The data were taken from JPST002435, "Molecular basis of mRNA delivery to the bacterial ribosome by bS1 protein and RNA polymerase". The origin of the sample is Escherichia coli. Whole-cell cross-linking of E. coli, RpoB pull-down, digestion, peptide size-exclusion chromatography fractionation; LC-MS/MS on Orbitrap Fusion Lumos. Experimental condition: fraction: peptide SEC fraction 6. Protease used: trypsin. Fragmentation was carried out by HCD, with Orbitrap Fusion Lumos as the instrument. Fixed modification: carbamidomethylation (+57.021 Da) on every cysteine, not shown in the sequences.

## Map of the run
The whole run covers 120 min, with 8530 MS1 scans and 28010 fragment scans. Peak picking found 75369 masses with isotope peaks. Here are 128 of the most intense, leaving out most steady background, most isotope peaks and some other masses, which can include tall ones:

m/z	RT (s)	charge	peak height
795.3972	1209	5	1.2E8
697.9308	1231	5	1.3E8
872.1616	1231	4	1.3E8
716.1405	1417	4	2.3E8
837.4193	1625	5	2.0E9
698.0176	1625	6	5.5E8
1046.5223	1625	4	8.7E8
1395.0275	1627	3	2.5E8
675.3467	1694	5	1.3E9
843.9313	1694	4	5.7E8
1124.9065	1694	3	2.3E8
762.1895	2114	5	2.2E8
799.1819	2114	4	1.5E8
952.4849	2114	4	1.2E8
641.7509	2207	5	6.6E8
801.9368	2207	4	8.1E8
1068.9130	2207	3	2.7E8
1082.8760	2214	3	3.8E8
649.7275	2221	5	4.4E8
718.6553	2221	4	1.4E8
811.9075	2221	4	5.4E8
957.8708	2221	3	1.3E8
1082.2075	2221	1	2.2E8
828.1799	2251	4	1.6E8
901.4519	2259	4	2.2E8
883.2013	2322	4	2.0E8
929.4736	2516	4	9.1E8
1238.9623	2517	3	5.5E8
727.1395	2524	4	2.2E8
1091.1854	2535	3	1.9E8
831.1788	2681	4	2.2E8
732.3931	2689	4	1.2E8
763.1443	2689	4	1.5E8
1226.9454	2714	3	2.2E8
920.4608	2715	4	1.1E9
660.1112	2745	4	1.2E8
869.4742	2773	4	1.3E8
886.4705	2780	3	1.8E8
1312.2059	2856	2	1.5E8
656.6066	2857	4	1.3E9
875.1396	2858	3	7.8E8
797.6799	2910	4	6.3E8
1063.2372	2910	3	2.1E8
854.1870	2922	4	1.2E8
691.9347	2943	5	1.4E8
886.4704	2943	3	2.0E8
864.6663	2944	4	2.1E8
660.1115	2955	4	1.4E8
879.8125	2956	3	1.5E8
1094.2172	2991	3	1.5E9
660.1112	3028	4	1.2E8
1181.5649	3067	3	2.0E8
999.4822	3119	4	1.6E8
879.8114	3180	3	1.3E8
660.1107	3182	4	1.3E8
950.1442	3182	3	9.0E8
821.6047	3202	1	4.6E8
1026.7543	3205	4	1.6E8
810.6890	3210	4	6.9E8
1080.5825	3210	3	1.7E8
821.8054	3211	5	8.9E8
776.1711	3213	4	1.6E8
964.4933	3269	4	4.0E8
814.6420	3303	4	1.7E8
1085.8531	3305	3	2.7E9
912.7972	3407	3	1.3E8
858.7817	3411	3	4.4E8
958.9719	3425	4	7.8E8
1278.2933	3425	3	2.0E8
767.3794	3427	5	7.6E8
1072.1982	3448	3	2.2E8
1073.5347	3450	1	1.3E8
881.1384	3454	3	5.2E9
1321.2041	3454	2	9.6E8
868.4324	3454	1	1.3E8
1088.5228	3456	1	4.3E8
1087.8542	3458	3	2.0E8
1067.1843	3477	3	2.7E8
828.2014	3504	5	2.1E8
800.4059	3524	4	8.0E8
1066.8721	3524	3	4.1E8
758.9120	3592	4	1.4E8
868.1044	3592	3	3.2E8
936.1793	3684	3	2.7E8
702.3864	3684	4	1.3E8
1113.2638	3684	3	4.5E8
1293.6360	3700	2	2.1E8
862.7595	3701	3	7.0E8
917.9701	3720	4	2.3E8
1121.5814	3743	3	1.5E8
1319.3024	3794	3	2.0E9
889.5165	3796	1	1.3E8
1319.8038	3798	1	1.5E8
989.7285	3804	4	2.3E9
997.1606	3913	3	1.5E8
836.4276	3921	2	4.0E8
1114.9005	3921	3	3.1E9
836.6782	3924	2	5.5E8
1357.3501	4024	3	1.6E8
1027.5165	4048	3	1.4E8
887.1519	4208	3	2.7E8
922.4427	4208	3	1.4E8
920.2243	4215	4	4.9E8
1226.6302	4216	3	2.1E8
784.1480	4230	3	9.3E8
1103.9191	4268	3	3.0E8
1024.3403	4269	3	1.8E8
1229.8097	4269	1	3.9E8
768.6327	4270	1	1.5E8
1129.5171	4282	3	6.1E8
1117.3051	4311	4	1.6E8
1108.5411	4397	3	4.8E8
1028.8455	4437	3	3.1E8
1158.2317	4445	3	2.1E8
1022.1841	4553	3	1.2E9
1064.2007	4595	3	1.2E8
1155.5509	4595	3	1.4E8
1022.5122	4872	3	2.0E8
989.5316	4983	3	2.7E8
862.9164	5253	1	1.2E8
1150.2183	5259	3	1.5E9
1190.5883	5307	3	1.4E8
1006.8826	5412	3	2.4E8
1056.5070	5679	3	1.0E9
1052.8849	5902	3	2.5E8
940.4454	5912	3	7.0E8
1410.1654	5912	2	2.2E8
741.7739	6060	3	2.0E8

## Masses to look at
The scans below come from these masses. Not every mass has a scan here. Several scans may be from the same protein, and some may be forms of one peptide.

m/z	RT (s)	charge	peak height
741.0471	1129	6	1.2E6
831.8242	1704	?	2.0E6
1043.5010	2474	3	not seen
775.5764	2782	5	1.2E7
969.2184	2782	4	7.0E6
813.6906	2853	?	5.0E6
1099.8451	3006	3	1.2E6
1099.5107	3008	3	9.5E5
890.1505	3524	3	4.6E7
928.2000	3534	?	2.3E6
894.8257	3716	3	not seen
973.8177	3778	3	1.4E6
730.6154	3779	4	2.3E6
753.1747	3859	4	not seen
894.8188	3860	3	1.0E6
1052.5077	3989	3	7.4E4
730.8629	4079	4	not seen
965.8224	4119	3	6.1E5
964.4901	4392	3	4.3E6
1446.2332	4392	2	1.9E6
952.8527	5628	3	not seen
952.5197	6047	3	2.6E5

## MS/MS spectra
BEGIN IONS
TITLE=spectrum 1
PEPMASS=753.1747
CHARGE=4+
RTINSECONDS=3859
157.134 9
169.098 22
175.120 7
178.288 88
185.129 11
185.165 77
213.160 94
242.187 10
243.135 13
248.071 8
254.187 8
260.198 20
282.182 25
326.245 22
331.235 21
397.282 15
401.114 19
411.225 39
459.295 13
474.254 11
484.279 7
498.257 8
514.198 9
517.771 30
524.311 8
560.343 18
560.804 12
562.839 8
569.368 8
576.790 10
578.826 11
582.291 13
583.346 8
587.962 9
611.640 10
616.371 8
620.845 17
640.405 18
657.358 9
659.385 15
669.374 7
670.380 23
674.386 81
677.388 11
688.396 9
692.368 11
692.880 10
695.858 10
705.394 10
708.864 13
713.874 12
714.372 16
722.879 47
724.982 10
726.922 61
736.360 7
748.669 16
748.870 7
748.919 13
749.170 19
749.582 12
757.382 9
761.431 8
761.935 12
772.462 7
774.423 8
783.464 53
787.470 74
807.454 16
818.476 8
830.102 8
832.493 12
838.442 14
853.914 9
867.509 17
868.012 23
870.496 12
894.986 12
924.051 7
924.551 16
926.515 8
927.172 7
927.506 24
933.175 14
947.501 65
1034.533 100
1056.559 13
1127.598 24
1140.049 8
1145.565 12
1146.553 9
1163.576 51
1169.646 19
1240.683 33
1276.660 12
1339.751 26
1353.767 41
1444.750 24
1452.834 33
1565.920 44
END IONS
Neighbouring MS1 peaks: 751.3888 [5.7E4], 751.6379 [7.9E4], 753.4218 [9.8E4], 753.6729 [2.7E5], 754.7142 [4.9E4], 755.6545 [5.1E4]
Peptide call: IVIAGEITEADKVLLPAIESCINTQALK (prob. 99%)
Source protein: N-acetylglucosamine repressor (nagC, P0AF22)
Ion assignments: internal-IA-CO at 157.134, internal-PA at 169.098, internal-IA at 185.129, a2 at 185.165, b2 at 213.160, y2-H2O at 242.187, internal-EI at 243.135, internal-SC at 248.071, y2 at 260.198, internal-LPA at 282.182, b3 at 326.245, y3 at 331.235, b4 at 397.282, internal-PAIE at 411.225, y4 at 459.295, y8(2+) at 474.254, internal-PAIES at 498.257, y9(2+) at 517.771, y5 at 560.343, y10(2+) at 582.291, b6 at 583.346, b12(2+) at 620.845, y6-NH3 at 657.358, b13(2+) at 670.380, y6 at 674.386, y13-H2O(2+) at 713.874, y13-NH3(2+) at 714.372, y13(2+) at 722.879, b14(2+) at 726.922, precursor-H2O(4+) at 748.669, precursor-NH3(4+) at 748.919, precursor-NH3(4+) iso1 at 749.170, b15(2+) at 783.464, y7 at 787.470, b17(2+) at 867.509, b17(2+) iso1 at 868.012, b18(2+) at 924.051, b18(2+) iso1 at 924.551, b9 at 926.515, y26(3+) at 933.175, y8 at 947.501, y9 at 1034.533, y10-H2O at 1145.565, y10-NH3 at 1146.553, y10 at 1163.576, b12 at 1240.683, y11 at 1276.660, b13 at 1339.751, y13 at 1444.750, b14 at 1452.834, b15 at 1565.920

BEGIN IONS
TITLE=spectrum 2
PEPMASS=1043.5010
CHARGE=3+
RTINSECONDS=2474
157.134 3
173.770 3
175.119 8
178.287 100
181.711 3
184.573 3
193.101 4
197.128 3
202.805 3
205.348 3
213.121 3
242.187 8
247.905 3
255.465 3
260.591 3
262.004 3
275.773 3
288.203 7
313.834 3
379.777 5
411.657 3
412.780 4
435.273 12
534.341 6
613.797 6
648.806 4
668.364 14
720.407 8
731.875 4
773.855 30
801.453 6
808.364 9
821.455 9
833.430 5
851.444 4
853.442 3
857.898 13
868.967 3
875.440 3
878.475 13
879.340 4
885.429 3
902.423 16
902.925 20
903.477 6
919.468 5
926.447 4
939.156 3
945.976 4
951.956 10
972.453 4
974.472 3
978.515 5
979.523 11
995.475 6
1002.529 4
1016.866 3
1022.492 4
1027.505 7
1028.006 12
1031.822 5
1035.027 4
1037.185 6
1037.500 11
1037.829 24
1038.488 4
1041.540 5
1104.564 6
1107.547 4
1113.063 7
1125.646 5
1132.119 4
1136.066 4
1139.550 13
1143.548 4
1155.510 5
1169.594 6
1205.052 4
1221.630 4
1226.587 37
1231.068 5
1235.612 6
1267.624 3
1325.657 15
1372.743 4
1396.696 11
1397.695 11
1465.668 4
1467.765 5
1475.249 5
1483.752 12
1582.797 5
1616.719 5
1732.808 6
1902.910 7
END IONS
Peptide call: VGDSPLVGAGCYANNASVAVSCTGTGEVFIR (prob. 99%)
Source protein: Isoaspartyl peptidase (iaaA, P37595)
Ion assignments: y1 at 175.119, y2 at 288.203, y3 at 435.273, y4 at 534.341, y11(2+) at 613.797, b7 at 668.364, y6 at 720.407, y7 at 821.455, b10 at 853.442, y17-H2O(2+) at 875.440, y8 at 878.475, y9 at 979.523, precursor-H2O(3+) at 1037.500, precursor-NH3(3+) at 1037.829, y10 at 1139.550, y11 at 1226.587, y24(2+) at 1231.068, y12 at 1325.657, y13 at 1396.696, y13 iso1 at 1397.695, y15 at 1582.797, b17-NH3 at 1616.719, b18 at 1732.808, b20 at 1902.910

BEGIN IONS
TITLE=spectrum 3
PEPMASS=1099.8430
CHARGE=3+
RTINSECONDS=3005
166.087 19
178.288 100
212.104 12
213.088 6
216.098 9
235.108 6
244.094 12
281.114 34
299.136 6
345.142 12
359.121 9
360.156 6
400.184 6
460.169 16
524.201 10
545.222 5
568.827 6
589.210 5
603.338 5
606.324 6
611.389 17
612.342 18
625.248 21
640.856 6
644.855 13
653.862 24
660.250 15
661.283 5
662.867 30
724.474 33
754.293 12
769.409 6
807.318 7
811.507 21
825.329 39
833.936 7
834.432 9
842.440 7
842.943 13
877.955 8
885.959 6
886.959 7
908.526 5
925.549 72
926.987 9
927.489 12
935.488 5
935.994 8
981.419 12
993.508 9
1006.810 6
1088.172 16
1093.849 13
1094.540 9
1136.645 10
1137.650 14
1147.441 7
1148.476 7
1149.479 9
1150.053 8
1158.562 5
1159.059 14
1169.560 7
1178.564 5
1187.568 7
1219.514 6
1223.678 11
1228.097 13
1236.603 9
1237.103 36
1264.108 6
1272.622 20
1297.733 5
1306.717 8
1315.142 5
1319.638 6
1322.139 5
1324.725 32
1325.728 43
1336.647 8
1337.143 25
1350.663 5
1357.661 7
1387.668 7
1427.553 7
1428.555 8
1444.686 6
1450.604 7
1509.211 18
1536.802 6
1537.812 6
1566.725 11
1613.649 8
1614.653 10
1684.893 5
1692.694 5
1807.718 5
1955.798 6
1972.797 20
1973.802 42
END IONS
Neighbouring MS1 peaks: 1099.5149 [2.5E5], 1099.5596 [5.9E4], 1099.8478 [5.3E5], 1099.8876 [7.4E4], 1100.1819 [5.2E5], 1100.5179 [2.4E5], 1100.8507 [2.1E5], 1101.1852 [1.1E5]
Peptide call: unknown

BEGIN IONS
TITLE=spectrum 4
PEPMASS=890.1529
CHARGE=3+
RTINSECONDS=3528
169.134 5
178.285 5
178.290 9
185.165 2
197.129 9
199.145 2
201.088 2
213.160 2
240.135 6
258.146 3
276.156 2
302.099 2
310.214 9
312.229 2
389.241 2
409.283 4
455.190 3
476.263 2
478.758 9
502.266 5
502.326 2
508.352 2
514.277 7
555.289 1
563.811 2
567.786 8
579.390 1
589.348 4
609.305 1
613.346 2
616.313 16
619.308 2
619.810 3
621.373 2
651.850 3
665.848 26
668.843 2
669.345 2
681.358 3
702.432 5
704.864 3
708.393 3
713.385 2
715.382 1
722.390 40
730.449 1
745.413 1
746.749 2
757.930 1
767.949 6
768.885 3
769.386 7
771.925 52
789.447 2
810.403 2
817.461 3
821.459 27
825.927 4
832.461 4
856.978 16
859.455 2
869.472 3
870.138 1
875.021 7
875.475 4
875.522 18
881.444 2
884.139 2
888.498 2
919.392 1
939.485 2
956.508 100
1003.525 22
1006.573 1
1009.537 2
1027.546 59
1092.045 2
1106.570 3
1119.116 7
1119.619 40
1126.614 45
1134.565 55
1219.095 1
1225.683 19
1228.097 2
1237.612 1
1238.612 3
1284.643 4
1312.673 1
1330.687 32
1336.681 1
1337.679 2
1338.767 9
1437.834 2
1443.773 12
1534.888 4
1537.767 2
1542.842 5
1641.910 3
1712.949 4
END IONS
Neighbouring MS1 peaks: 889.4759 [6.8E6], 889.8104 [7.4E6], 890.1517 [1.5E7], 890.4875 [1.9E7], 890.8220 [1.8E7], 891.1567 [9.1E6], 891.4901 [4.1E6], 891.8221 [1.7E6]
Peptide call: HGPLALIDADMPVIVVAPNNELLEK (prob. 99%)
Source protein: Glutamine--fructose-6-phosphate aminotransferase [isomerizing] (glmS, Q8XEG2)
Ion assignments: internal-PV-CO at 169.134, internal-VI-CO at 185.165, internal-PV at 197.129, internal-VV at 199.145, internal-VI at 213.160, y2-H2O at 258.146, y2 at 276.156, internal-DAD at 302.099, internal-PVI at 310.214, internal-VIV at 312.229, y3 at 389.241, internal-PVIV at 409.283, internal-PNNE at 455.190, b5 at 476.263, y8(2+) at 478.758, b10(2+) at 502.266, y4 at 502.326, internal-PLALI at 508.352, y9(2+) at 514.277, y10(2+) at 563.811, b11(2+) at 567.786, internal-PVIVVA at 579.390, b6 at 589.348, y11(2+) at 613.346, b12(2+) at 616.313, b13(2+) at 665.848, internal-PNNELL at 681.358, b7 at 702.432, b14-H2O(2+) at 713.385, b14(2+) at 722.390, y6 at 745.413, y14(2+) at 767.949, b15(2+) at 771.925, b8 at 817.461, b16(2+) at 821.459, b17(2+) at 856.978, y7 at 859.455, b9 at 888.498, y8-NH3 at 939.485, y8 at 956.508, b10 at 1003.525, y9-H2O at 1009.537, y9 at 1027.546, a11 at 1106.570, y10 at 1126.614, b11 at 1134.565, y11 at 1225.683, b13-H2O at 1312.673, b13 at 1330.687, y12 at 1338.767, y13 at 1437.834, b14 at 1443.773, y14 at 1534.888, b15 at 1542.842, b16 at 1641.910, b17 at 1712.949

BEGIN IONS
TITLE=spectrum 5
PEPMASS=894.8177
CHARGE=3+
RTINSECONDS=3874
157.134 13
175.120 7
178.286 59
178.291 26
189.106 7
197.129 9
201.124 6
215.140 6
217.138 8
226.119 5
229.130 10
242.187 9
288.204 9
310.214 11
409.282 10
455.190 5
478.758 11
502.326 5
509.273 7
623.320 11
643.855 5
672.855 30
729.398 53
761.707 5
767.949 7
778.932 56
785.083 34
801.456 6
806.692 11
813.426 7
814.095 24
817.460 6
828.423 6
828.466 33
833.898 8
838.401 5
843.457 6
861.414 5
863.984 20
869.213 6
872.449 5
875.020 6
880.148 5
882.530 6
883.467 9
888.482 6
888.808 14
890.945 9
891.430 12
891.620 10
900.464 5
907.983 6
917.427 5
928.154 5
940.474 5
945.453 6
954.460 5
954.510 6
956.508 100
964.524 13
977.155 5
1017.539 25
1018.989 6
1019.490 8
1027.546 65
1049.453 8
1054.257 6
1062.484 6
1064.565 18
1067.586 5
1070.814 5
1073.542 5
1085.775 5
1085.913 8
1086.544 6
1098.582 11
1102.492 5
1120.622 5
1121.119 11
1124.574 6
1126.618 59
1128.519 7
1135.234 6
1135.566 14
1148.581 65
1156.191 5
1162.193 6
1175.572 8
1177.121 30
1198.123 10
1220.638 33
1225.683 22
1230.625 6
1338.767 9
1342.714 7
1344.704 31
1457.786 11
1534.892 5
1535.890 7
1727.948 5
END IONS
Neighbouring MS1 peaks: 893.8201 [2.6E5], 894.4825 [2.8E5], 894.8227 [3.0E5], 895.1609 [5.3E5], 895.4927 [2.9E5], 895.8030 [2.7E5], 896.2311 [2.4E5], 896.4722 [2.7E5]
Peptide call: unidentified

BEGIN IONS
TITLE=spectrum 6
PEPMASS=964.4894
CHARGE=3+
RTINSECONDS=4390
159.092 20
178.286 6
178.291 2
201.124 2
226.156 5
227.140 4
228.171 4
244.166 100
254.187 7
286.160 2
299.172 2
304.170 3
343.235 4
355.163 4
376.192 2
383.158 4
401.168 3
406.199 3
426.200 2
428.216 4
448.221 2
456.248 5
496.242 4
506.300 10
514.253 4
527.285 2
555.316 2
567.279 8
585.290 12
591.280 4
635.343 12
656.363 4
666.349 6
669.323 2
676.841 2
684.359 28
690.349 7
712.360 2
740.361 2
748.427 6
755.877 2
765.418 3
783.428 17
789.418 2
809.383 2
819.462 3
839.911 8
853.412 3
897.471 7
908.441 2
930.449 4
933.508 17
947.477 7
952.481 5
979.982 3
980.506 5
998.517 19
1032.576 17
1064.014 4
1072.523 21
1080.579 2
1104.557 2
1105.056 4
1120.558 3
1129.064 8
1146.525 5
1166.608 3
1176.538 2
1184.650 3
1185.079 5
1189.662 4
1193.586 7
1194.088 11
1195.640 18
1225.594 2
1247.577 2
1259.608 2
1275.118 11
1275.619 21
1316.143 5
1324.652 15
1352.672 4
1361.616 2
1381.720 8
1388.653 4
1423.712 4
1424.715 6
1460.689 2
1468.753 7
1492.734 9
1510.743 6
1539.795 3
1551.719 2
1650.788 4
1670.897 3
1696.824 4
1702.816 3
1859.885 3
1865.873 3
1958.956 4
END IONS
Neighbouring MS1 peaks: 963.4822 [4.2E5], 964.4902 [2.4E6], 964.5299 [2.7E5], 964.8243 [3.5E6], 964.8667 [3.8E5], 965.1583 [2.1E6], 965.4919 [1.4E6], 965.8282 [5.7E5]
Peptide call: EVGDLAVVNTPAGEASWYVNAIEYVKP (prob. 99%)
Source protein: Transcription elongation factor GreB (greB, P64274)
Ion assignments: imm(W) at 159.092, a2 at 201.124, y2-H2O at 226.156, y2-NH3 at 227.140, internal-VK at 228.171, y2 at 244.166, internal-NAI at 299.172, y3 at 343.235, internal-PAGE at 355.163, b4-H2O at 383.158, b4 at 401.168, internal-IEY at 406.199, internal-PAGEA at 426.200, internal-NAIE at 428.216, internal-YVNA at 448.221, b5-H2O at 496.242, y4 at 506.300, b5 at 514.253, b6-H2O at 567.279, b6 at 585.290, y5 at 635.343, a7 at 656.363, b7-H2O at 666.349, b7 at 684.359, y6 at 748.427, b8-H2O at 765.418, b8 at 783.428, y7 at 819.462, b9 at 897.471, y8 at 933.508, y17(2+) at 947.477, b10-H2O at 980.506, b10 at 998.517, y9 at 1032.576, y20(2+) at 1104.557, y20(2+) iso1 at 1105.056, b12 at 1166.608, y10 at 1195.640, b14 at 1352.672, y11 at 1381.720, b15 at 1423.712, b15 iso1 at 1424.715, y12 at 1468.753, b16-H2O at 1492.734, b16 at 1510.743, y13 at 1539.795, b17 at 1696.824, b18 at 1859.885, b19 at 1958.956

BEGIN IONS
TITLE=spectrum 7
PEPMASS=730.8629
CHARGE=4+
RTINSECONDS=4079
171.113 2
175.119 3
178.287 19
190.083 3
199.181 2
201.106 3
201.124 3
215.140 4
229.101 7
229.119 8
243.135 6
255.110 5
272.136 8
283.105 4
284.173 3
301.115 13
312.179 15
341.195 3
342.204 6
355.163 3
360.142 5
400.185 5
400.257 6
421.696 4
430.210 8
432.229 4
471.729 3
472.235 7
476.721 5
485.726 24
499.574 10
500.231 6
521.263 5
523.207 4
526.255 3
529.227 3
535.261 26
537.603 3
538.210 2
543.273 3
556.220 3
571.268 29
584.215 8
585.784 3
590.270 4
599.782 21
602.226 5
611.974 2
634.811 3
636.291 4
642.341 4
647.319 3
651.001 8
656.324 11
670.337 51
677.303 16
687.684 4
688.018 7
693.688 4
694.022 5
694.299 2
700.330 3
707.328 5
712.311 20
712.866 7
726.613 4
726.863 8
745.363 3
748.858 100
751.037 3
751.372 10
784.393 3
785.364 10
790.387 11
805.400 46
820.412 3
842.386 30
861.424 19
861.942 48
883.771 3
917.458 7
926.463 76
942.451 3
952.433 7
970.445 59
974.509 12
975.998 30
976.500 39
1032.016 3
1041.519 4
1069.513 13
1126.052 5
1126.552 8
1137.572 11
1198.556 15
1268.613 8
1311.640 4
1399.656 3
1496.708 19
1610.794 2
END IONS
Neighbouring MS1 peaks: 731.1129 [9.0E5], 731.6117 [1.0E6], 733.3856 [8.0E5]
Peptide call: DRPMAVN[+0.9840]GQVEILPMMYLALSYDHR (prob. 99%)
Source protein: Dihydrolipoyllysine-residue succinyltransferase component of 2-oxoglutarate dehydrogenase complex (sucB, P0AFG7)
Ion assignments: internal-AV at 171.113, y1 at 175.119, internal-PM-CO at 201.106, internal-LS at 201.124, internal-EI-CO at 215.140, internal-PM at 229.101, internal-VE at 229.119, internal-EI at 243.135, b2-NH3 at 255.110, b2 at 272.136, internal-N[+0.9840]GQ at 301.115, y2 at 312.179, a3 at 341.195, internal-VEI at 342.204, internal-PMM at 360.142, internal-VN[+0.9840]GQ at 400.185, b8(2+) at 421.696, a4 at 472.235, b9-H2O(2+) at 476.721, b9(2+) at 485.726, y12(3+) at 499.574, b4 at 500.231, internal-PMMY at 523.207, b10-H2O(2+) at 526.255, b10(2+) at 535.261, a5 at 543.273, b5 at 571.268, y4 at 590.270, b11(2+) at 599.782, y10(2+) at 634.811, internal-PMMYL at 636.291, a6 at 642.341, b12-H2O(2+) at 647.319, y16(3+) at 651.001, b12(2+) at 656.324, b6 at 670.337, y5 at 677.303, y17(3+) at 693.688, y17(3+) iso1 at 694.022, y11(2+) at 700.330, internal-PMMYLA at 707.328, b13(2+) at 712.866, y12(2+) at 748.858, y19(3+) at 751.037, b7 at 785.364, y6 at 790.387, y13(2+) at 805.400, b8 at 842.386, y7 at 861.424, y14(2+) at 861.942, y23(3+) at 883.771, y15-H2O(2+) at 917.458, y15(2+) at 926.463, a9 at 942.451, b9-H2O at 952.433, b9 at 970.445, y8 at 974.509, y16(2+) at 975.998, y16(2+) iso1 at 976.500, a10 at 1041.519, b10 at 1069.513, y19(2+) at 1126.052, y19(2+) iso1 at 1126.552, y9 at 1137.572, b11 at 1198.556, y10 at 1268.613, b12 at 1311.640, y11 at 1399.656, y12 at 1496.708

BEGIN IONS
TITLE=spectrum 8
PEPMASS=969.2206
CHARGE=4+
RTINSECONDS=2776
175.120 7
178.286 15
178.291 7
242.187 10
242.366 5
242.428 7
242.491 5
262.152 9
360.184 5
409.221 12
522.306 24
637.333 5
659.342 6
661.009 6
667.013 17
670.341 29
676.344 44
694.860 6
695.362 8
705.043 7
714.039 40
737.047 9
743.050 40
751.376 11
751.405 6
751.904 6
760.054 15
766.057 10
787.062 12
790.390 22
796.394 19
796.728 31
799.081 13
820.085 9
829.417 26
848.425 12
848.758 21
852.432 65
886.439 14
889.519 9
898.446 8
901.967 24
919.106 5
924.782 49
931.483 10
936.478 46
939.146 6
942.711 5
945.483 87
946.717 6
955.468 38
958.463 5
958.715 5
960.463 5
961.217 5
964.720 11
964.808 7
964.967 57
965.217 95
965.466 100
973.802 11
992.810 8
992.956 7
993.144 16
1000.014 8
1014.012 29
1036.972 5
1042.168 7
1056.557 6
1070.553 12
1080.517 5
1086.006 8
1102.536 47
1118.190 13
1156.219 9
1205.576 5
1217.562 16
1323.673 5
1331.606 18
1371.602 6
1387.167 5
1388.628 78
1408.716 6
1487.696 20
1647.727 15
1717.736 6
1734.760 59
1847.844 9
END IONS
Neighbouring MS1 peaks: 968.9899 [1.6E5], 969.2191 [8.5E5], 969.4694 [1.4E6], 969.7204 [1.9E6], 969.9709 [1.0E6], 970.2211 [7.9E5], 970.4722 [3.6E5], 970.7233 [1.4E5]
Peptide call: YRENRPGYPAIAISDVSHISCVGNDFGFNDIFSR (prob. 99%)
Source protein: Phosphoheptose isomerase (gmhA, P63225)
Ion assignments: y1 at 175.120, y2 at 262.152, b5(2+) at 360.184, y3 at 409.221, y4 at 522.306, y5 at 637.333, b11(2+) at 659.342, b18(3+) at 676.344, b12(2+) at 694.860, b12(2+) iso1 at 695.362, b19(3+) at 714.039, b20(3+) at 743.050, y6 at 751.376, b13(2+) at 751.405, b13(2+) iso1 at 751.904, b21(3+) at 796.394, b21(3+) iso1 at 796.728, b22(3+) at 829.417, b23(3+) at 848.425, b23(3+) iso1 at 848.758, b15(2+) at 852.432, b24(3+) at 886.439, y7 at 898.446, b16(2+) at 901.967, b25(3+) at 924.782, b17-H2O(2+) at 936.478, b17(2+) at 945.483, y8 at 955.468, precursor-H2O(4+) at 964.720, precursor-NH3(4+) at 964.967, precursor-NH3(4+) iso1 at 965.217, precursor-NH3(4+) iso2 at 965.466, b26(3+) at 973.802, b27(3+) at 992.810, y17(2+) at 992.956, b27(3+) iso1 at 993.144, b18(2+) at 1014.012, b19(2+) at 1070.553, y19(2+) at 1086.006, y9 at 1102.536, b30(3+) at 1118.190, y10 at 1217.562, y11 at 1331.606, y12-NH3 at 1371.602, y12 at 1388.628, y13 at 1487.696, y14 at 1647.727, y15-NH3 at 1717.736, y15 at 1734.760, y16 at 1847.844

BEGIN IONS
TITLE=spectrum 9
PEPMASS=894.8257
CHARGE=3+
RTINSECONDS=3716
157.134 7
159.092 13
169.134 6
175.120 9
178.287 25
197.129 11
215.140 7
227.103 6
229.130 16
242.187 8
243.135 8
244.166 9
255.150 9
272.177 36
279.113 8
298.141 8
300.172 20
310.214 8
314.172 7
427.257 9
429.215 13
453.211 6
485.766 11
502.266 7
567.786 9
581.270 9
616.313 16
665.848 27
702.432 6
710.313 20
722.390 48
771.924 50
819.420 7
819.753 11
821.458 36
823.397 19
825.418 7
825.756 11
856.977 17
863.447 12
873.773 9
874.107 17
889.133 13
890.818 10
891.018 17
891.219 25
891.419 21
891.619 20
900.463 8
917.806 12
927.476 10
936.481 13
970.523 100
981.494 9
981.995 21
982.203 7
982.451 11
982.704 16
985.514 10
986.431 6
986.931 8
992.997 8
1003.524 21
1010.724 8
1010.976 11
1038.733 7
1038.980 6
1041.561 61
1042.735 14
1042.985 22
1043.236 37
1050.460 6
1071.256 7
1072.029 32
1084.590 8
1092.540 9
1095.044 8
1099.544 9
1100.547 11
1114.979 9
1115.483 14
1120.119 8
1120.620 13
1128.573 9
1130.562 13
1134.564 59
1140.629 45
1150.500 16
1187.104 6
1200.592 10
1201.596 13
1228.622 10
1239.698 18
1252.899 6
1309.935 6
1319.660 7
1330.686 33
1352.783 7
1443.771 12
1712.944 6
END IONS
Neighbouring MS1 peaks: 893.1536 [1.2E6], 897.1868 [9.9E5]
Peptide call: HGPLALIDADMPVIVVAPNNELLE[+14.0157]K (prob. 20%); HGPLALIDADMPVIVVAPNNE[+14.0157]LLEK (prob. 20%)
The fragments leave the site open.
Source protein: Glutamine--fructose-6-phosphate aminotransferase [isomerizing] (glmS, Q8XEG2), if the peptide is right
Ion assignments for the first candidate: internal-PV-CO at 169.134, internal-PV at 197.129, internal-EL-CO at 215.140, internal-EL at 243.135, internal-PVI at 310.214, y8(2+) at 485.766, b10(2+) at 502.266, b11(2+) at 567.786, b12(2+) at 616.313, b13(2+) at 665.848, b7 at 702.432, b14(2+) at 722.390, b15(2+) at 771.924, b16(2+) at 821.458, b17(2+) at 856.977, y8 at 970.523, b10-H2O at 985.514, b10 at 1003.524, y9 at 1041.561, b11 at 1134.564, y10 at 1140.629, y11 at 1239.698, b13 at 1330.686, y12 at 1352.783, b14 at 1443.771, b17 at 1712.944

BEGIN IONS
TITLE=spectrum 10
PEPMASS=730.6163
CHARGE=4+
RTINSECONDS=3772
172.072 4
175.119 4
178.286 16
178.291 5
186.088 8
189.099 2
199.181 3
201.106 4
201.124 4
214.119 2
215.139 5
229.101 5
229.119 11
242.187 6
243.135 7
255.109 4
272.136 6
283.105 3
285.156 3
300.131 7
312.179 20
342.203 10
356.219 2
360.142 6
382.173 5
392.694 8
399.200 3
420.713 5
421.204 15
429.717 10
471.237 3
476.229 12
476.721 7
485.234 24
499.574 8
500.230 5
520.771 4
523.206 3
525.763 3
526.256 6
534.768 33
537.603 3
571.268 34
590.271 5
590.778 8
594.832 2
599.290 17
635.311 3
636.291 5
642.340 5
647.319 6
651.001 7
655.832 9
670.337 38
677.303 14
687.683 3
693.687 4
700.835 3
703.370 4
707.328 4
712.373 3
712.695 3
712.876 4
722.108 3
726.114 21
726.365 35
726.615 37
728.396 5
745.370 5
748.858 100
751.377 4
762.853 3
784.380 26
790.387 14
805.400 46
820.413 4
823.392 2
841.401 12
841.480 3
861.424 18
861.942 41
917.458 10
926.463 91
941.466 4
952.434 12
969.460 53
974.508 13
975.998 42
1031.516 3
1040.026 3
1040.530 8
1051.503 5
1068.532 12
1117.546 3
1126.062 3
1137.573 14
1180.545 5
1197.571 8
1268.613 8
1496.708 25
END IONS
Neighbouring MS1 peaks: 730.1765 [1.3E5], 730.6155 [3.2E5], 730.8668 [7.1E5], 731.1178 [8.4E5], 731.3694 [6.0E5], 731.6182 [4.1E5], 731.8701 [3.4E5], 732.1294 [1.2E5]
Relative to scan 7, the neutral mass is about 0.99 Da lighter. The peaks in common include scan 7's y12(2+), y12(3+), y13(2+), y14(2+), y15(2+), y16(2+), y16(3+) and y17(3+). Moved by the same mass, divided by the ion's charge: scan 7's b7 to 784.380, b8 to 841.401, b8(2+) to 421.204, b9 to 969.460, b9(2+) to 485.234.
Peptide call: DRPMAVNGQVEILPMMYLALSYDHR (prob. 99%)
Source protein: Dihydrolipoyllysine-residue succinyltransferase component of 2-oxoglutarate dehydrogenase complex (sucB, P0AFG7)
Ion assignments: internal-NG at 172.072, y1 at 175.119, internal-GQ at 186.088, internal-PM-CO at 201.106, internal-LS at 201.124, internal-VN at 214.119, internal-EI-CO at 215.139, internal-PM at 229.101, internal-VE at 229.119, internal-EI at 243.135, b2-NH3 at 255.109, b2 at 272.136, internal-AVN at 285.156, internal-NGQ at 300.131, y2 at 312.179, internal-VEI at 342.203, internal-EIL at 356.219, internal-PMM at 360.142, b7(2+) at 392.694, internal-VNGQ at 399.200, b8(2+) at 421.204, b9-H2O(2+) at 476.229, b9-NH3(2+) at 476.721, b9(2+) at 485.234, y12(3+) at 499.574, b4 at 500.230, internal-PMMY at 523.206, b10-H2O(2+) at 525.763, b10-NH3(2+) at 526.256, b10(2+) at 534.768, b5 at 571.268, y4 at 590.271, b11-NH3(2+) at 590.778, b11(2+) at 599.290, internal-PMMYL at 636.291, a6 at 642.340, b12-NH3(2+) at 647.319, y16(3+) at 651.001, b12(2+) at 655.832, b6 at 670.337, y5 at 677.303, y17(3+) at 693.687, b13-H2O(2+) at 703.370, internal-PMMYLA at 707.328, b13(2+) at 712.373, y18(3+) at 712.695, b13(2+) iso1 at 712.876, precursor-H2O(4+) at 726.114, precursor-NH3(4+) at 726.365, precursor-NH3(4+) iso1 at 726.615, y12(2+) at 748.858, b7 at 784.380, y6 at 790.387, y13(2+) at 805.400, b8-H2O at 823.392, b8 at 841.401, y7 at 861.424, y14(2+) at 861.942, y15-H2O(2+) at 917.458, y15(2+) at 926.463, a9 at 941.466, b9-NH3 at 952.434, b9 at 969.460, y8 at 974.508, y16(2+) at 975.998, y17-NH3(2+) at 1031.516, y17(2+) at 1040.026, a10 at 1040.530, b10-NH3 at 1051.503, b10 at 1068.532, y9 at 1137.573, b11-NH3 at 1180.545, b11 at 1197.571, y10 at 1268.613, y12 at 1496.708

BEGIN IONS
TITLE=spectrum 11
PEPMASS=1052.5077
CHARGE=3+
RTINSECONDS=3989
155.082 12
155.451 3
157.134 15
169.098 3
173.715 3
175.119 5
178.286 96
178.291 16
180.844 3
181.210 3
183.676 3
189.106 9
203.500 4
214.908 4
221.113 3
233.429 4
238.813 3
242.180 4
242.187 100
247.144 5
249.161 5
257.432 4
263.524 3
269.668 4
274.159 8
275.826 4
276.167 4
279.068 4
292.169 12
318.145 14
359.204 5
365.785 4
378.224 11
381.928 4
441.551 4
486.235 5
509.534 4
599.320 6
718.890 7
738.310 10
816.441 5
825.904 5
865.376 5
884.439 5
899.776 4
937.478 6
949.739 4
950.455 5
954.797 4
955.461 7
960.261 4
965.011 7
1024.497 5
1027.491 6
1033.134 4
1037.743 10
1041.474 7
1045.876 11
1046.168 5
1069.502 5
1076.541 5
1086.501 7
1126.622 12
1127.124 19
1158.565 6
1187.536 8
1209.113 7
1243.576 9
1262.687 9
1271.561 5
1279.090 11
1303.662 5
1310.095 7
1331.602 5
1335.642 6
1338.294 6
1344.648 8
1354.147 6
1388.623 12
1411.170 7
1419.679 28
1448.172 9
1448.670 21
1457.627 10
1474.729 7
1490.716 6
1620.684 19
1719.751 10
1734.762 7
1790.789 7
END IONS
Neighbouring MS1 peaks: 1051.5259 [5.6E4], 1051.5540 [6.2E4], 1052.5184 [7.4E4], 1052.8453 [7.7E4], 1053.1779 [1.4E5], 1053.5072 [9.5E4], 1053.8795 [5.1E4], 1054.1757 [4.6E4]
Compared with scan 8, the neutral mass is about 718.35 Da lighter. The peaks in common include that scan's y1, y8, y11, y12 and y15.
Peptide call: PGYPAIAISDVSHISCVGNDFGFNDIFSR (prob. 90%)
Source protein: Phosphoheptose isomerase (gmhA, P63225)
Ion assignments: b2 at 155.082, y1 at 175.119, b3 at 318.145, b5 at 486.235, b6 at 599.320, b16-H2O(2+) at 825.904, b17(2+) at 884.439, y8 at 955.461, b20(2+) at 1027.491, y22(2+) at 1243.576, y23(2+) at 1279.090, y11 at 1331.602, y24(2+) at 1335.642, y12 at 1388.623, y26-NH3(2+) at 1411.170, y26(2+) at 1419.679, y15 at 1734.762

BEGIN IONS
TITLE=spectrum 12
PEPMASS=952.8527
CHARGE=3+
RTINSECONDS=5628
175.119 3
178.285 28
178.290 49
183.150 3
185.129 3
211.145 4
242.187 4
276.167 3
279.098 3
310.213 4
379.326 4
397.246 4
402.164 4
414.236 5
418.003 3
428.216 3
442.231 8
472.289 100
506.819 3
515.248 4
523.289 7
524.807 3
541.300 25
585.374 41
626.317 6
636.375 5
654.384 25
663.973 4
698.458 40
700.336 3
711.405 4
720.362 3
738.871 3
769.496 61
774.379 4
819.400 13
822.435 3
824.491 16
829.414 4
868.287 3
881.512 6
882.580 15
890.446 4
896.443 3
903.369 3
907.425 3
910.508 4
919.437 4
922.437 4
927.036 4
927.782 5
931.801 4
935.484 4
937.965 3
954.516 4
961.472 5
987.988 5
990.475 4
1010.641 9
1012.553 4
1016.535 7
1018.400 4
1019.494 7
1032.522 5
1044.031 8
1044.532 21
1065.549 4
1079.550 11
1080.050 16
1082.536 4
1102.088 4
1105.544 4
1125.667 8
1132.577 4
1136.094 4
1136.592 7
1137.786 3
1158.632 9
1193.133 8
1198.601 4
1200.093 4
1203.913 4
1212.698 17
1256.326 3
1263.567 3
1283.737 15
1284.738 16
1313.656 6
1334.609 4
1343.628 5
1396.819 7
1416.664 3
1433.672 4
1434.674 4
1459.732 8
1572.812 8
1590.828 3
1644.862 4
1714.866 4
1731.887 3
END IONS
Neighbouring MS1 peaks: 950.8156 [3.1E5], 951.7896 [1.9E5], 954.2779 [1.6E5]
Peptide call: SGSPLVIGLGMGENFIASDQLALLPVTR as its M+1 isotope (prob. 90%)
Source protein: Glutamine--fructose-6-phosphate aminotransferase [isomerizing] (glmS, Q8XEG2)
Ion assignments: y1 at 175.119, internal-PL-CO at 183.150, internal-IA at 185.129, internal-PL at 211.145, y2 at 276.167, internal-PLV at 310.213, internal-SPLV at 397.246, internal-ASDQ at 402.164, a5 at 414.236, internal-DQLA at 428.216, b5 at 442.231, y4 at 472.289, b6-H2O at 523.289, b6 at 541.300, y5 at 585.374, b7-H2O at 636.375, b7 at 654.384, y6 at 698.458, b8 at 711.405, y7 at 769.496, b9 at 824.491, b10 at 881.512, y8 at 882.580, y9 at 1010.641, b11 at 1012.553, y19(2+) at 1016.535, y10 at 1125.667, y11 at 1212.698, y12 at 1283.737, y12 iso1 at 1284.738, y13 at 1396.819, b15 at 1459.732, b16 at 1572.812

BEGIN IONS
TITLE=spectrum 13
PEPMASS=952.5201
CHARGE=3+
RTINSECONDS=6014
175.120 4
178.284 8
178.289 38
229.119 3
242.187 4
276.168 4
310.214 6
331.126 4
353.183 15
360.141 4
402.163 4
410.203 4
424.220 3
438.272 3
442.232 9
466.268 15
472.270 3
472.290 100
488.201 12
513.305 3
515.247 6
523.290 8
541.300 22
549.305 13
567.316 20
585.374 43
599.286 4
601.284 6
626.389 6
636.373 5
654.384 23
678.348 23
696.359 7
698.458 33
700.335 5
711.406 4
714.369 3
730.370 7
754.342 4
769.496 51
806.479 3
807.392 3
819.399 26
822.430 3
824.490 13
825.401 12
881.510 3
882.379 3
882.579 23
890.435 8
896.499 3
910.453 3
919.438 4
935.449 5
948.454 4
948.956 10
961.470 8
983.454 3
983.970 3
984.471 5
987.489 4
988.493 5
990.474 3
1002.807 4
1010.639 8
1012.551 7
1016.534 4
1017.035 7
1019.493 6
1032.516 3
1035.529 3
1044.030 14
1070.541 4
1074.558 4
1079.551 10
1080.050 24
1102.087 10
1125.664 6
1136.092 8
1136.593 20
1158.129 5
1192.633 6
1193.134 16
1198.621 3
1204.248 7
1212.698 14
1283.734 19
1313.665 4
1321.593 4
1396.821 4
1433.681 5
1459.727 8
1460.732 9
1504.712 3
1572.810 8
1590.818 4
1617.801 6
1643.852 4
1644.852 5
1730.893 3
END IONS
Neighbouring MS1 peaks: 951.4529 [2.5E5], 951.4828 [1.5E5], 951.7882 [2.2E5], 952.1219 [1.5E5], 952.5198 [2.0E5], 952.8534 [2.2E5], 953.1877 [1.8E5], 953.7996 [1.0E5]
Peptide call: SGSPLVIGLGMGENFIASDQLALLPVTR (prob. 99%)
Source protein: Glutamine--fructose-6-phosphate aminotransferase [isomerizing] (glmS, Q8XEG2)
Ion assignments: y1 at 175.120, y2 at 276.168, internal-PLV at 310.214, internal-SDQ at 331.126, internal-ASDQ at 402.163, b5-H2O at 424.220, b5 at 442.232, y4 at 472.290, a6 at 513.305, b6-H2O at 523.290, b6 at 541.300, y5 at 585.374, a7 at 626.389, b7-H2O at 636.373, b7 at 654.384, y6 at 698.458, b8 at 711.406, y7 at 769.496, b9-H2O at 806.479, b9 at 824.490, b10 at 881.510, y8 at 882.579, y9 at 1010.639, b11 at 1012.551, y19(2+) at 1016.534, y19(2+) iso1 at 1017.035, y10 at 1125.664, y22(2+) at 1158.129, b13 at 1198.621, y11 at 1212.698, y12 at 1283.734, y13 at 1396.821, b15 at 1459.727, b15 iso1 at 1460.732, b16 at 1572.810, b17 at 1643.852, b17 iso1 at 1644.852, b18 at 1730.893

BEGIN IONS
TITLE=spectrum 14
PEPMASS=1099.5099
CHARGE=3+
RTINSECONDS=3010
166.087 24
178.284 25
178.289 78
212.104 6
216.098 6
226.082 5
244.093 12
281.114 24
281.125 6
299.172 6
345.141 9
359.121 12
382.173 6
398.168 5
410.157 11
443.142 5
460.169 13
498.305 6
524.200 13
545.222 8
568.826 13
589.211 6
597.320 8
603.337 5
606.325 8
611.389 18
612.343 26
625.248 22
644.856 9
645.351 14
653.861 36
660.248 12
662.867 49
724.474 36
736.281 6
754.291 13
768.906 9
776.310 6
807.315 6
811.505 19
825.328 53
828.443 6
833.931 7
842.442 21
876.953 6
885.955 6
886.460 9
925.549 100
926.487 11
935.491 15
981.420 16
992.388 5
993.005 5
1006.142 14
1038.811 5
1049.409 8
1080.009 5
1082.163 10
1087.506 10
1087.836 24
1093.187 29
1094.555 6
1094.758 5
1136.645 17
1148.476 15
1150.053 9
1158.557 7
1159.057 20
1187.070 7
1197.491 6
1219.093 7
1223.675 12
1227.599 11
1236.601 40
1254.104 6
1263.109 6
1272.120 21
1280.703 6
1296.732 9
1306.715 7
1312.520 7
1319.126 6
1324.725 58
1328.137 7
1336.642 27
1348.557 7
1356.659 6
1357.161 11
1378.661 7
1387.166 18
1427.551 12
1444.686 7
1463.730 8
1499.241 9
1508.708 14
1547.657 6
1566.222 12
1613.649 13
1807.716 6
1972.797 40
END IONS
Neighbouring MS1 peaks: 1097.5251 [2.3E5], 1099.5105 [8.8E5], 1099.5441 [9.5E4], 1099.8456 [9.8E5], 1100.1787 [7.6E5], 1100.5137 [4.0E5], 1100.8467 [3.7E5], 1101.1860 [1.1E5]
Peptide call: VRELLLSNPNSTPDFSVDDSEGVAETNEDF (prob. 99%)
Source protein: Protein RecA (recA, P0A7G8)
Ion assignments: y1 at 166.087, internal-NP at 212.104, internal-TN at 216.098, internal-NE-H2O at 226.082, internal-NE at 244.093, y2 at 281.114, internal-ETN at 345.141, internal-NED at 359.121, y3 at 410.157, internal-TNED at 460.169, b4 at 498.305, y4 at 524.200, b10(2+) at 568.826, b11-H2O(2+) at 603.337, b5 at 611.389, b11(2+) at 612.343, y5 at 625.248, b12-H2O(2+) at 653.861, b12(2+) at 662.867, b6 at 724.474, y6-H2O at 736.281, y6 at 754.291, b14(2+) at 768.906, y7-H2O at 807.315, b7 at 811.505, y7 at 825.328, b15-NH3(2+) at 833.931, b15(2+) at 842.442, b16-H2O(2+) at 876.953, b16(2+) at 885.955, b16(2+) iso1 at 886.460, b8 at 925.549, b17-H2O(2+) at 926.487, b17(2+) at 935.491, y9 at 981.420, b18(2+) at 993.005, b10 at 1136.645, b21-NH3(2+) at 1150.053, b21(2+) at 1158.557, b22(2+) at 1187.070, y11 at 1197.491, b11 at 1223.675, b23-H2O(2+) at 1227.599, b23(2+) at 1236.601, b24-H2O(2+) at 1263.109, b24(2+) at 1272.120, a12 at 1296.732, b12-H2O at 1306.715, y12 at 1312.520, b12 at 1324.725, b25-NH3(2+) at 1328.137, b25(2+) at 1336.642, b26-NH3(2+) at 1378.661, b26(2+) at 1387.166, y13 at 1427.551, b28(2+) at 1508.708, b29(2+) at 1566.222, y15 at 1613.649, y18 at 1972.797

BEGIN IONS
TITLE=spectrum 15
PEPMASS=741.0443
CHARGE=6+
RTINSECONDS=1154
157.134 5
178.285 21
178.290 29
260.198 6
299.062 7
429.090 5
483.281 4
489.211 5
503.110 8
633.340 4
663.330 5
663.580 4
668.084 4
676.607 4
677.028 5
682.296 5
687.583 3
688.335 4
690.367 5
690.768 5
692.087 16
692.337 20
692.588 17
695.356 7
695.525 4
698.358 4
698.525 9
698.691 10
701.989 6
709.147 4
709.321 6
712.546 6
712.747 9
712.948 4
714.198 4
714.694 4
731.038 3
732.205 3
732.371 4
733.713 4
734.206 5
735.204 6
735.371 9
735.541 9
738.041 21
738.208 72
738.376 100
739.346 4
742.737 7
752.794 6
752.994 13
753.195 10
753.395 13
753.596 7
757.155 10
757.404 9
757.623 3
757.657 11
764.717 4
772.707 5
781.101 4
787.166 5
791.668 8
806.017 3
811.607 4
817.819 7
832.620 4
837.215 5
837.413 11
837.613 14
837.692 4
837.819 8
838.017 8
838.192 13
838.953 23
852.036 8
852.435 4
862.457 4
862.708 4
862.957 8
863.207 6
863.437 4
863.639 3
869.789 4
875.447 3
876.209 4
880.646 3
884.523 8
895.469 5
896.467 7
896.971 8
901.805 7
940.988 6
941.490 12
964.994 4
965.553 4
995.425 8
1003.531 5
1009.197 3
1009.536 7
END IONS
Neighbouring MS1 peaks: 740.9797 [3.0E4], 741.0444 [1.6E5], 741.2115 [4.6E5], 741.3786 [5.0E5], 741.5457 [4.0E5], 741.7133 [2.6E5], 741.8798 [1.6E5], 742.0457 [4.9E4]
Peptide call: WATHGEPSEVNAHPHVSEHIVVVHN[+0.9840]GIIENHEPLREELK (prob. 55%)
Source protein: Glutamine--fructose-6-phosphate aminotransferase [isomerizing] (glmS, Q8XEG2), if the peptide is right
Ion assignments: y2 at 260.198, b9-H2O(2+) at 489.211, b6 at 682.296, precursor-H2O(6+) at 738.041, precursor-NH3(6+) at 738.208, precursor-NH3(6+) iso1 at 738.376, b20(3+) at 739.346, y19(3+) at 742.737, y14(2+) at 838.953, y7 at 884.523, y15(2+) at 896.467, y15(2+) iso1 at 896.971, y16(2+) at 964.994, b9 at 995.425, y26(3+) at 1009.197, y26(3+) iso1 at 1009.536

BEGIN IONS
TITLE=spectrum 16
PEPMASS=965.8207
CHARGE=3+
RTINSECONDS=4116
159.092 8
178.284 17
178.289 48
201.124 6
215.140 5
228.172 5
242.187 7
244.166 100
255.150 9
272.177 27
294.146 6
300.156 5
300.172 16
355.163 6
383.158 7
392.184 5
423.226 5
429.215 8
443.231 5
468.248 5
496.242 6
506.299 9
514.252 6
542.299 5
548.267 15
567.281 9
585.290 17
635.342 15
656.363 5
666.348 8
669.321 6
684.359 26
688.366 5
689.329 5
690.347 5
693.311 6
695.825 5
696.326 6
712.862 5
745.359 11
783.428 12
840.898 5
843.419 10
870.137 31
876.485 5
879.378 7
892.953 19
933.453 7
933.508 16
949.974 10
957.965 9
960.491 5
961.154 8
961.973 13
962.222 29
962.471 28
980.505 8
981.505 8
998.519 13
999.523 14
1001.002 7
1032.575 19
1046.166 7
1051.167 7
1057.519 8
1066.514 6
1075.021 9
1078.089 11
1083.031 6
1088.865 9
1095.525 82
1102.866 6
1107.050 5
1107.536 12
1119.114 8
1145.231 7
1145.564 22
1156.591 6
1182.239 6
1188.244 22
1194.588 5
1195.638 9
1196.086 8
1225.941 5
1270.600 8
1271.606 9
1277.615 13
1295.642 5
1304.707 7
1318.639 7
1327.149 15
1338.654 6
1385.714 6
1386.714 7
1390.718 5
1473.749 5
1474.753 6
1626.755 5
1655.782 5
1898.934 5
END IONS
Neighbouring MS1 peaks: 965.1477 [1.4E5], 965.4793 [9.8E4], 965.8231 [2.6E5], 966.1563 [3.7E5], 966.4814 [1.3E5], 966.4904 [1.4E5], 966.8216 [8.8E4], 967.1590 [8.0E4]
Relative to scan 6, this peptide measures about 3.99 Da heavier. Shared peaks include scan 6's b8, b10, y2, y4, y5, y8, y9 and y10. Shifted by that mass: that scan's y11 to 1385.714.
Peptide call: EVGDLAVVNTPAGEASW[+3.9949]YVNAIEYVKP (prob. 85%)
Source protein: Transcription elongation factor GreB (greB, P64274)
Ion assignments: imm(W) at 159.092, a2 at 201.124, y2 at 244.166, internal-DLA at 300.156, internal-PAGE at 355.163, b4-H2O at 383.158, internal-EYV at 392.184, b5-H2O at 496.242, y4 at 506.299, b5 at 514.252, b6-H2O at 567.281, b6 at 585.290, y5 at 635.342, a7 at 656.363, b7-H2O at 666.348, b7 at 684.359, b8 at 783.428, y8 at 933.508, b10-H2O at 980.505, b10-H2O iso1 at 981.505, b10 at 998.519, b10 iso1 at 999.523, y9 at 1032.575, y10 at 1195.638, y11 at 1385.714, y11 iso1 at 1386.714

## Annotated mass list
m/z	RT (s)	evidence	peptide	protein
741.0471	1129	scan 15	WATHGEPSEVNAHPHVSEHIVVVHN[+0.9840]GIIENHEPLREELK (uncertain)	glmS, if the peptide is right
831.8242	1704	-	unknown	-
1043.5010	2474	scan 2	VGDSPLVGAGCYANNASVAVSCTGTGEVFIR	iaaA
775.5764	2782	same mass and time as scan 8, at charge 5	YRENRPGYPAIAISDVSHISCVGNDFGFNDIFSR	gmhA
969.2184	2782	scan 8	YRENRPGYPAIAISDVSHISCVGNDFGFNDIFSR	gmhA
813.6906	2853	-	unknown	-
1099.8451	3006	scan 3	unknown	-
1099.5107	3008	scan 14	VRELLLSNPNSTPDFSVDDSEGVAETNEDF	recA
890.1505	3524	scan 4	HGPLALIDADMPVIVVAPNNELLEK	glmS
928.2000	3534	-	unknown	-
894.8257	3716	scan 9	HGPLALIDADMPVIVVAPNNELLE[+14.0157]K (only a guess)	glmS, if the peptide is right
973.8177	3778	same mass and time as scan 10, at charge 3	DRPMAVNGQVEILPMMYLALSYDHR	sucB
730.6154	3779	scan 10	DRPMAVNGQVEILPMMYLALSYDHR	sucB
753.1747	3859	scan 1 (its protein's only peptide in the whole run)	IVIAGEITEADKVLLPAIESCINTQALK	nagC (rests on one peptide)
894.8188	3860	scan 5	unknown	-
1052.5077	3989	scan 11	PGYPAIAISDVSHISCVGNDFGFNDIFSR	gmhA
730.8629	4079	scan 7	DRPMAVN[+0.9840]GQVEILPMMYLALSYDHR	sucB
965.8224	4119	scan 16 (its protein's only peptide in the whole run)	EVGDLAVVNTPAGEASW[+3.9949]YVNAIEYVKP	greB (rests on one peptide)
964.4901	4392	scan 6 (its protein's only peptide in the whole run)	EVGDLAVVNTPAGEASWYVNAIEYVKP	greB (rests on one peptide)
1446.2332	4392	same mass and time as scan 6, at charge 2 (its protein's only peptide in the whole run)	EVGDLAVVNTPAGEASWYVNAIEYVKP	greB (rests on one peptide)
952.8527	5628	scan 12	SGSPLVIGLGMGENFIASDQLALLPVTR as its M+1 isotope	glmS
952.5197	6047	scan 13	SGSPLVIGLGMGENFIASDQLALLPVTR	glmS

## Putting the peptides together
- Scans 4, 12 and 13: 2 peptides of Glutamine--fructose-6-phosphate aminotransferase [isomerizing] (glmS, Q8XEG2). These scans cover residues 175-202 and 505-529 of its 609 residues. Scans 9 and 15 may belong here too.
- Scans 8 and 11: 2 peptides of Phosphoheptose isomerase (gmhA, P63225). These scans cover residues 70-103 of its 192 residues.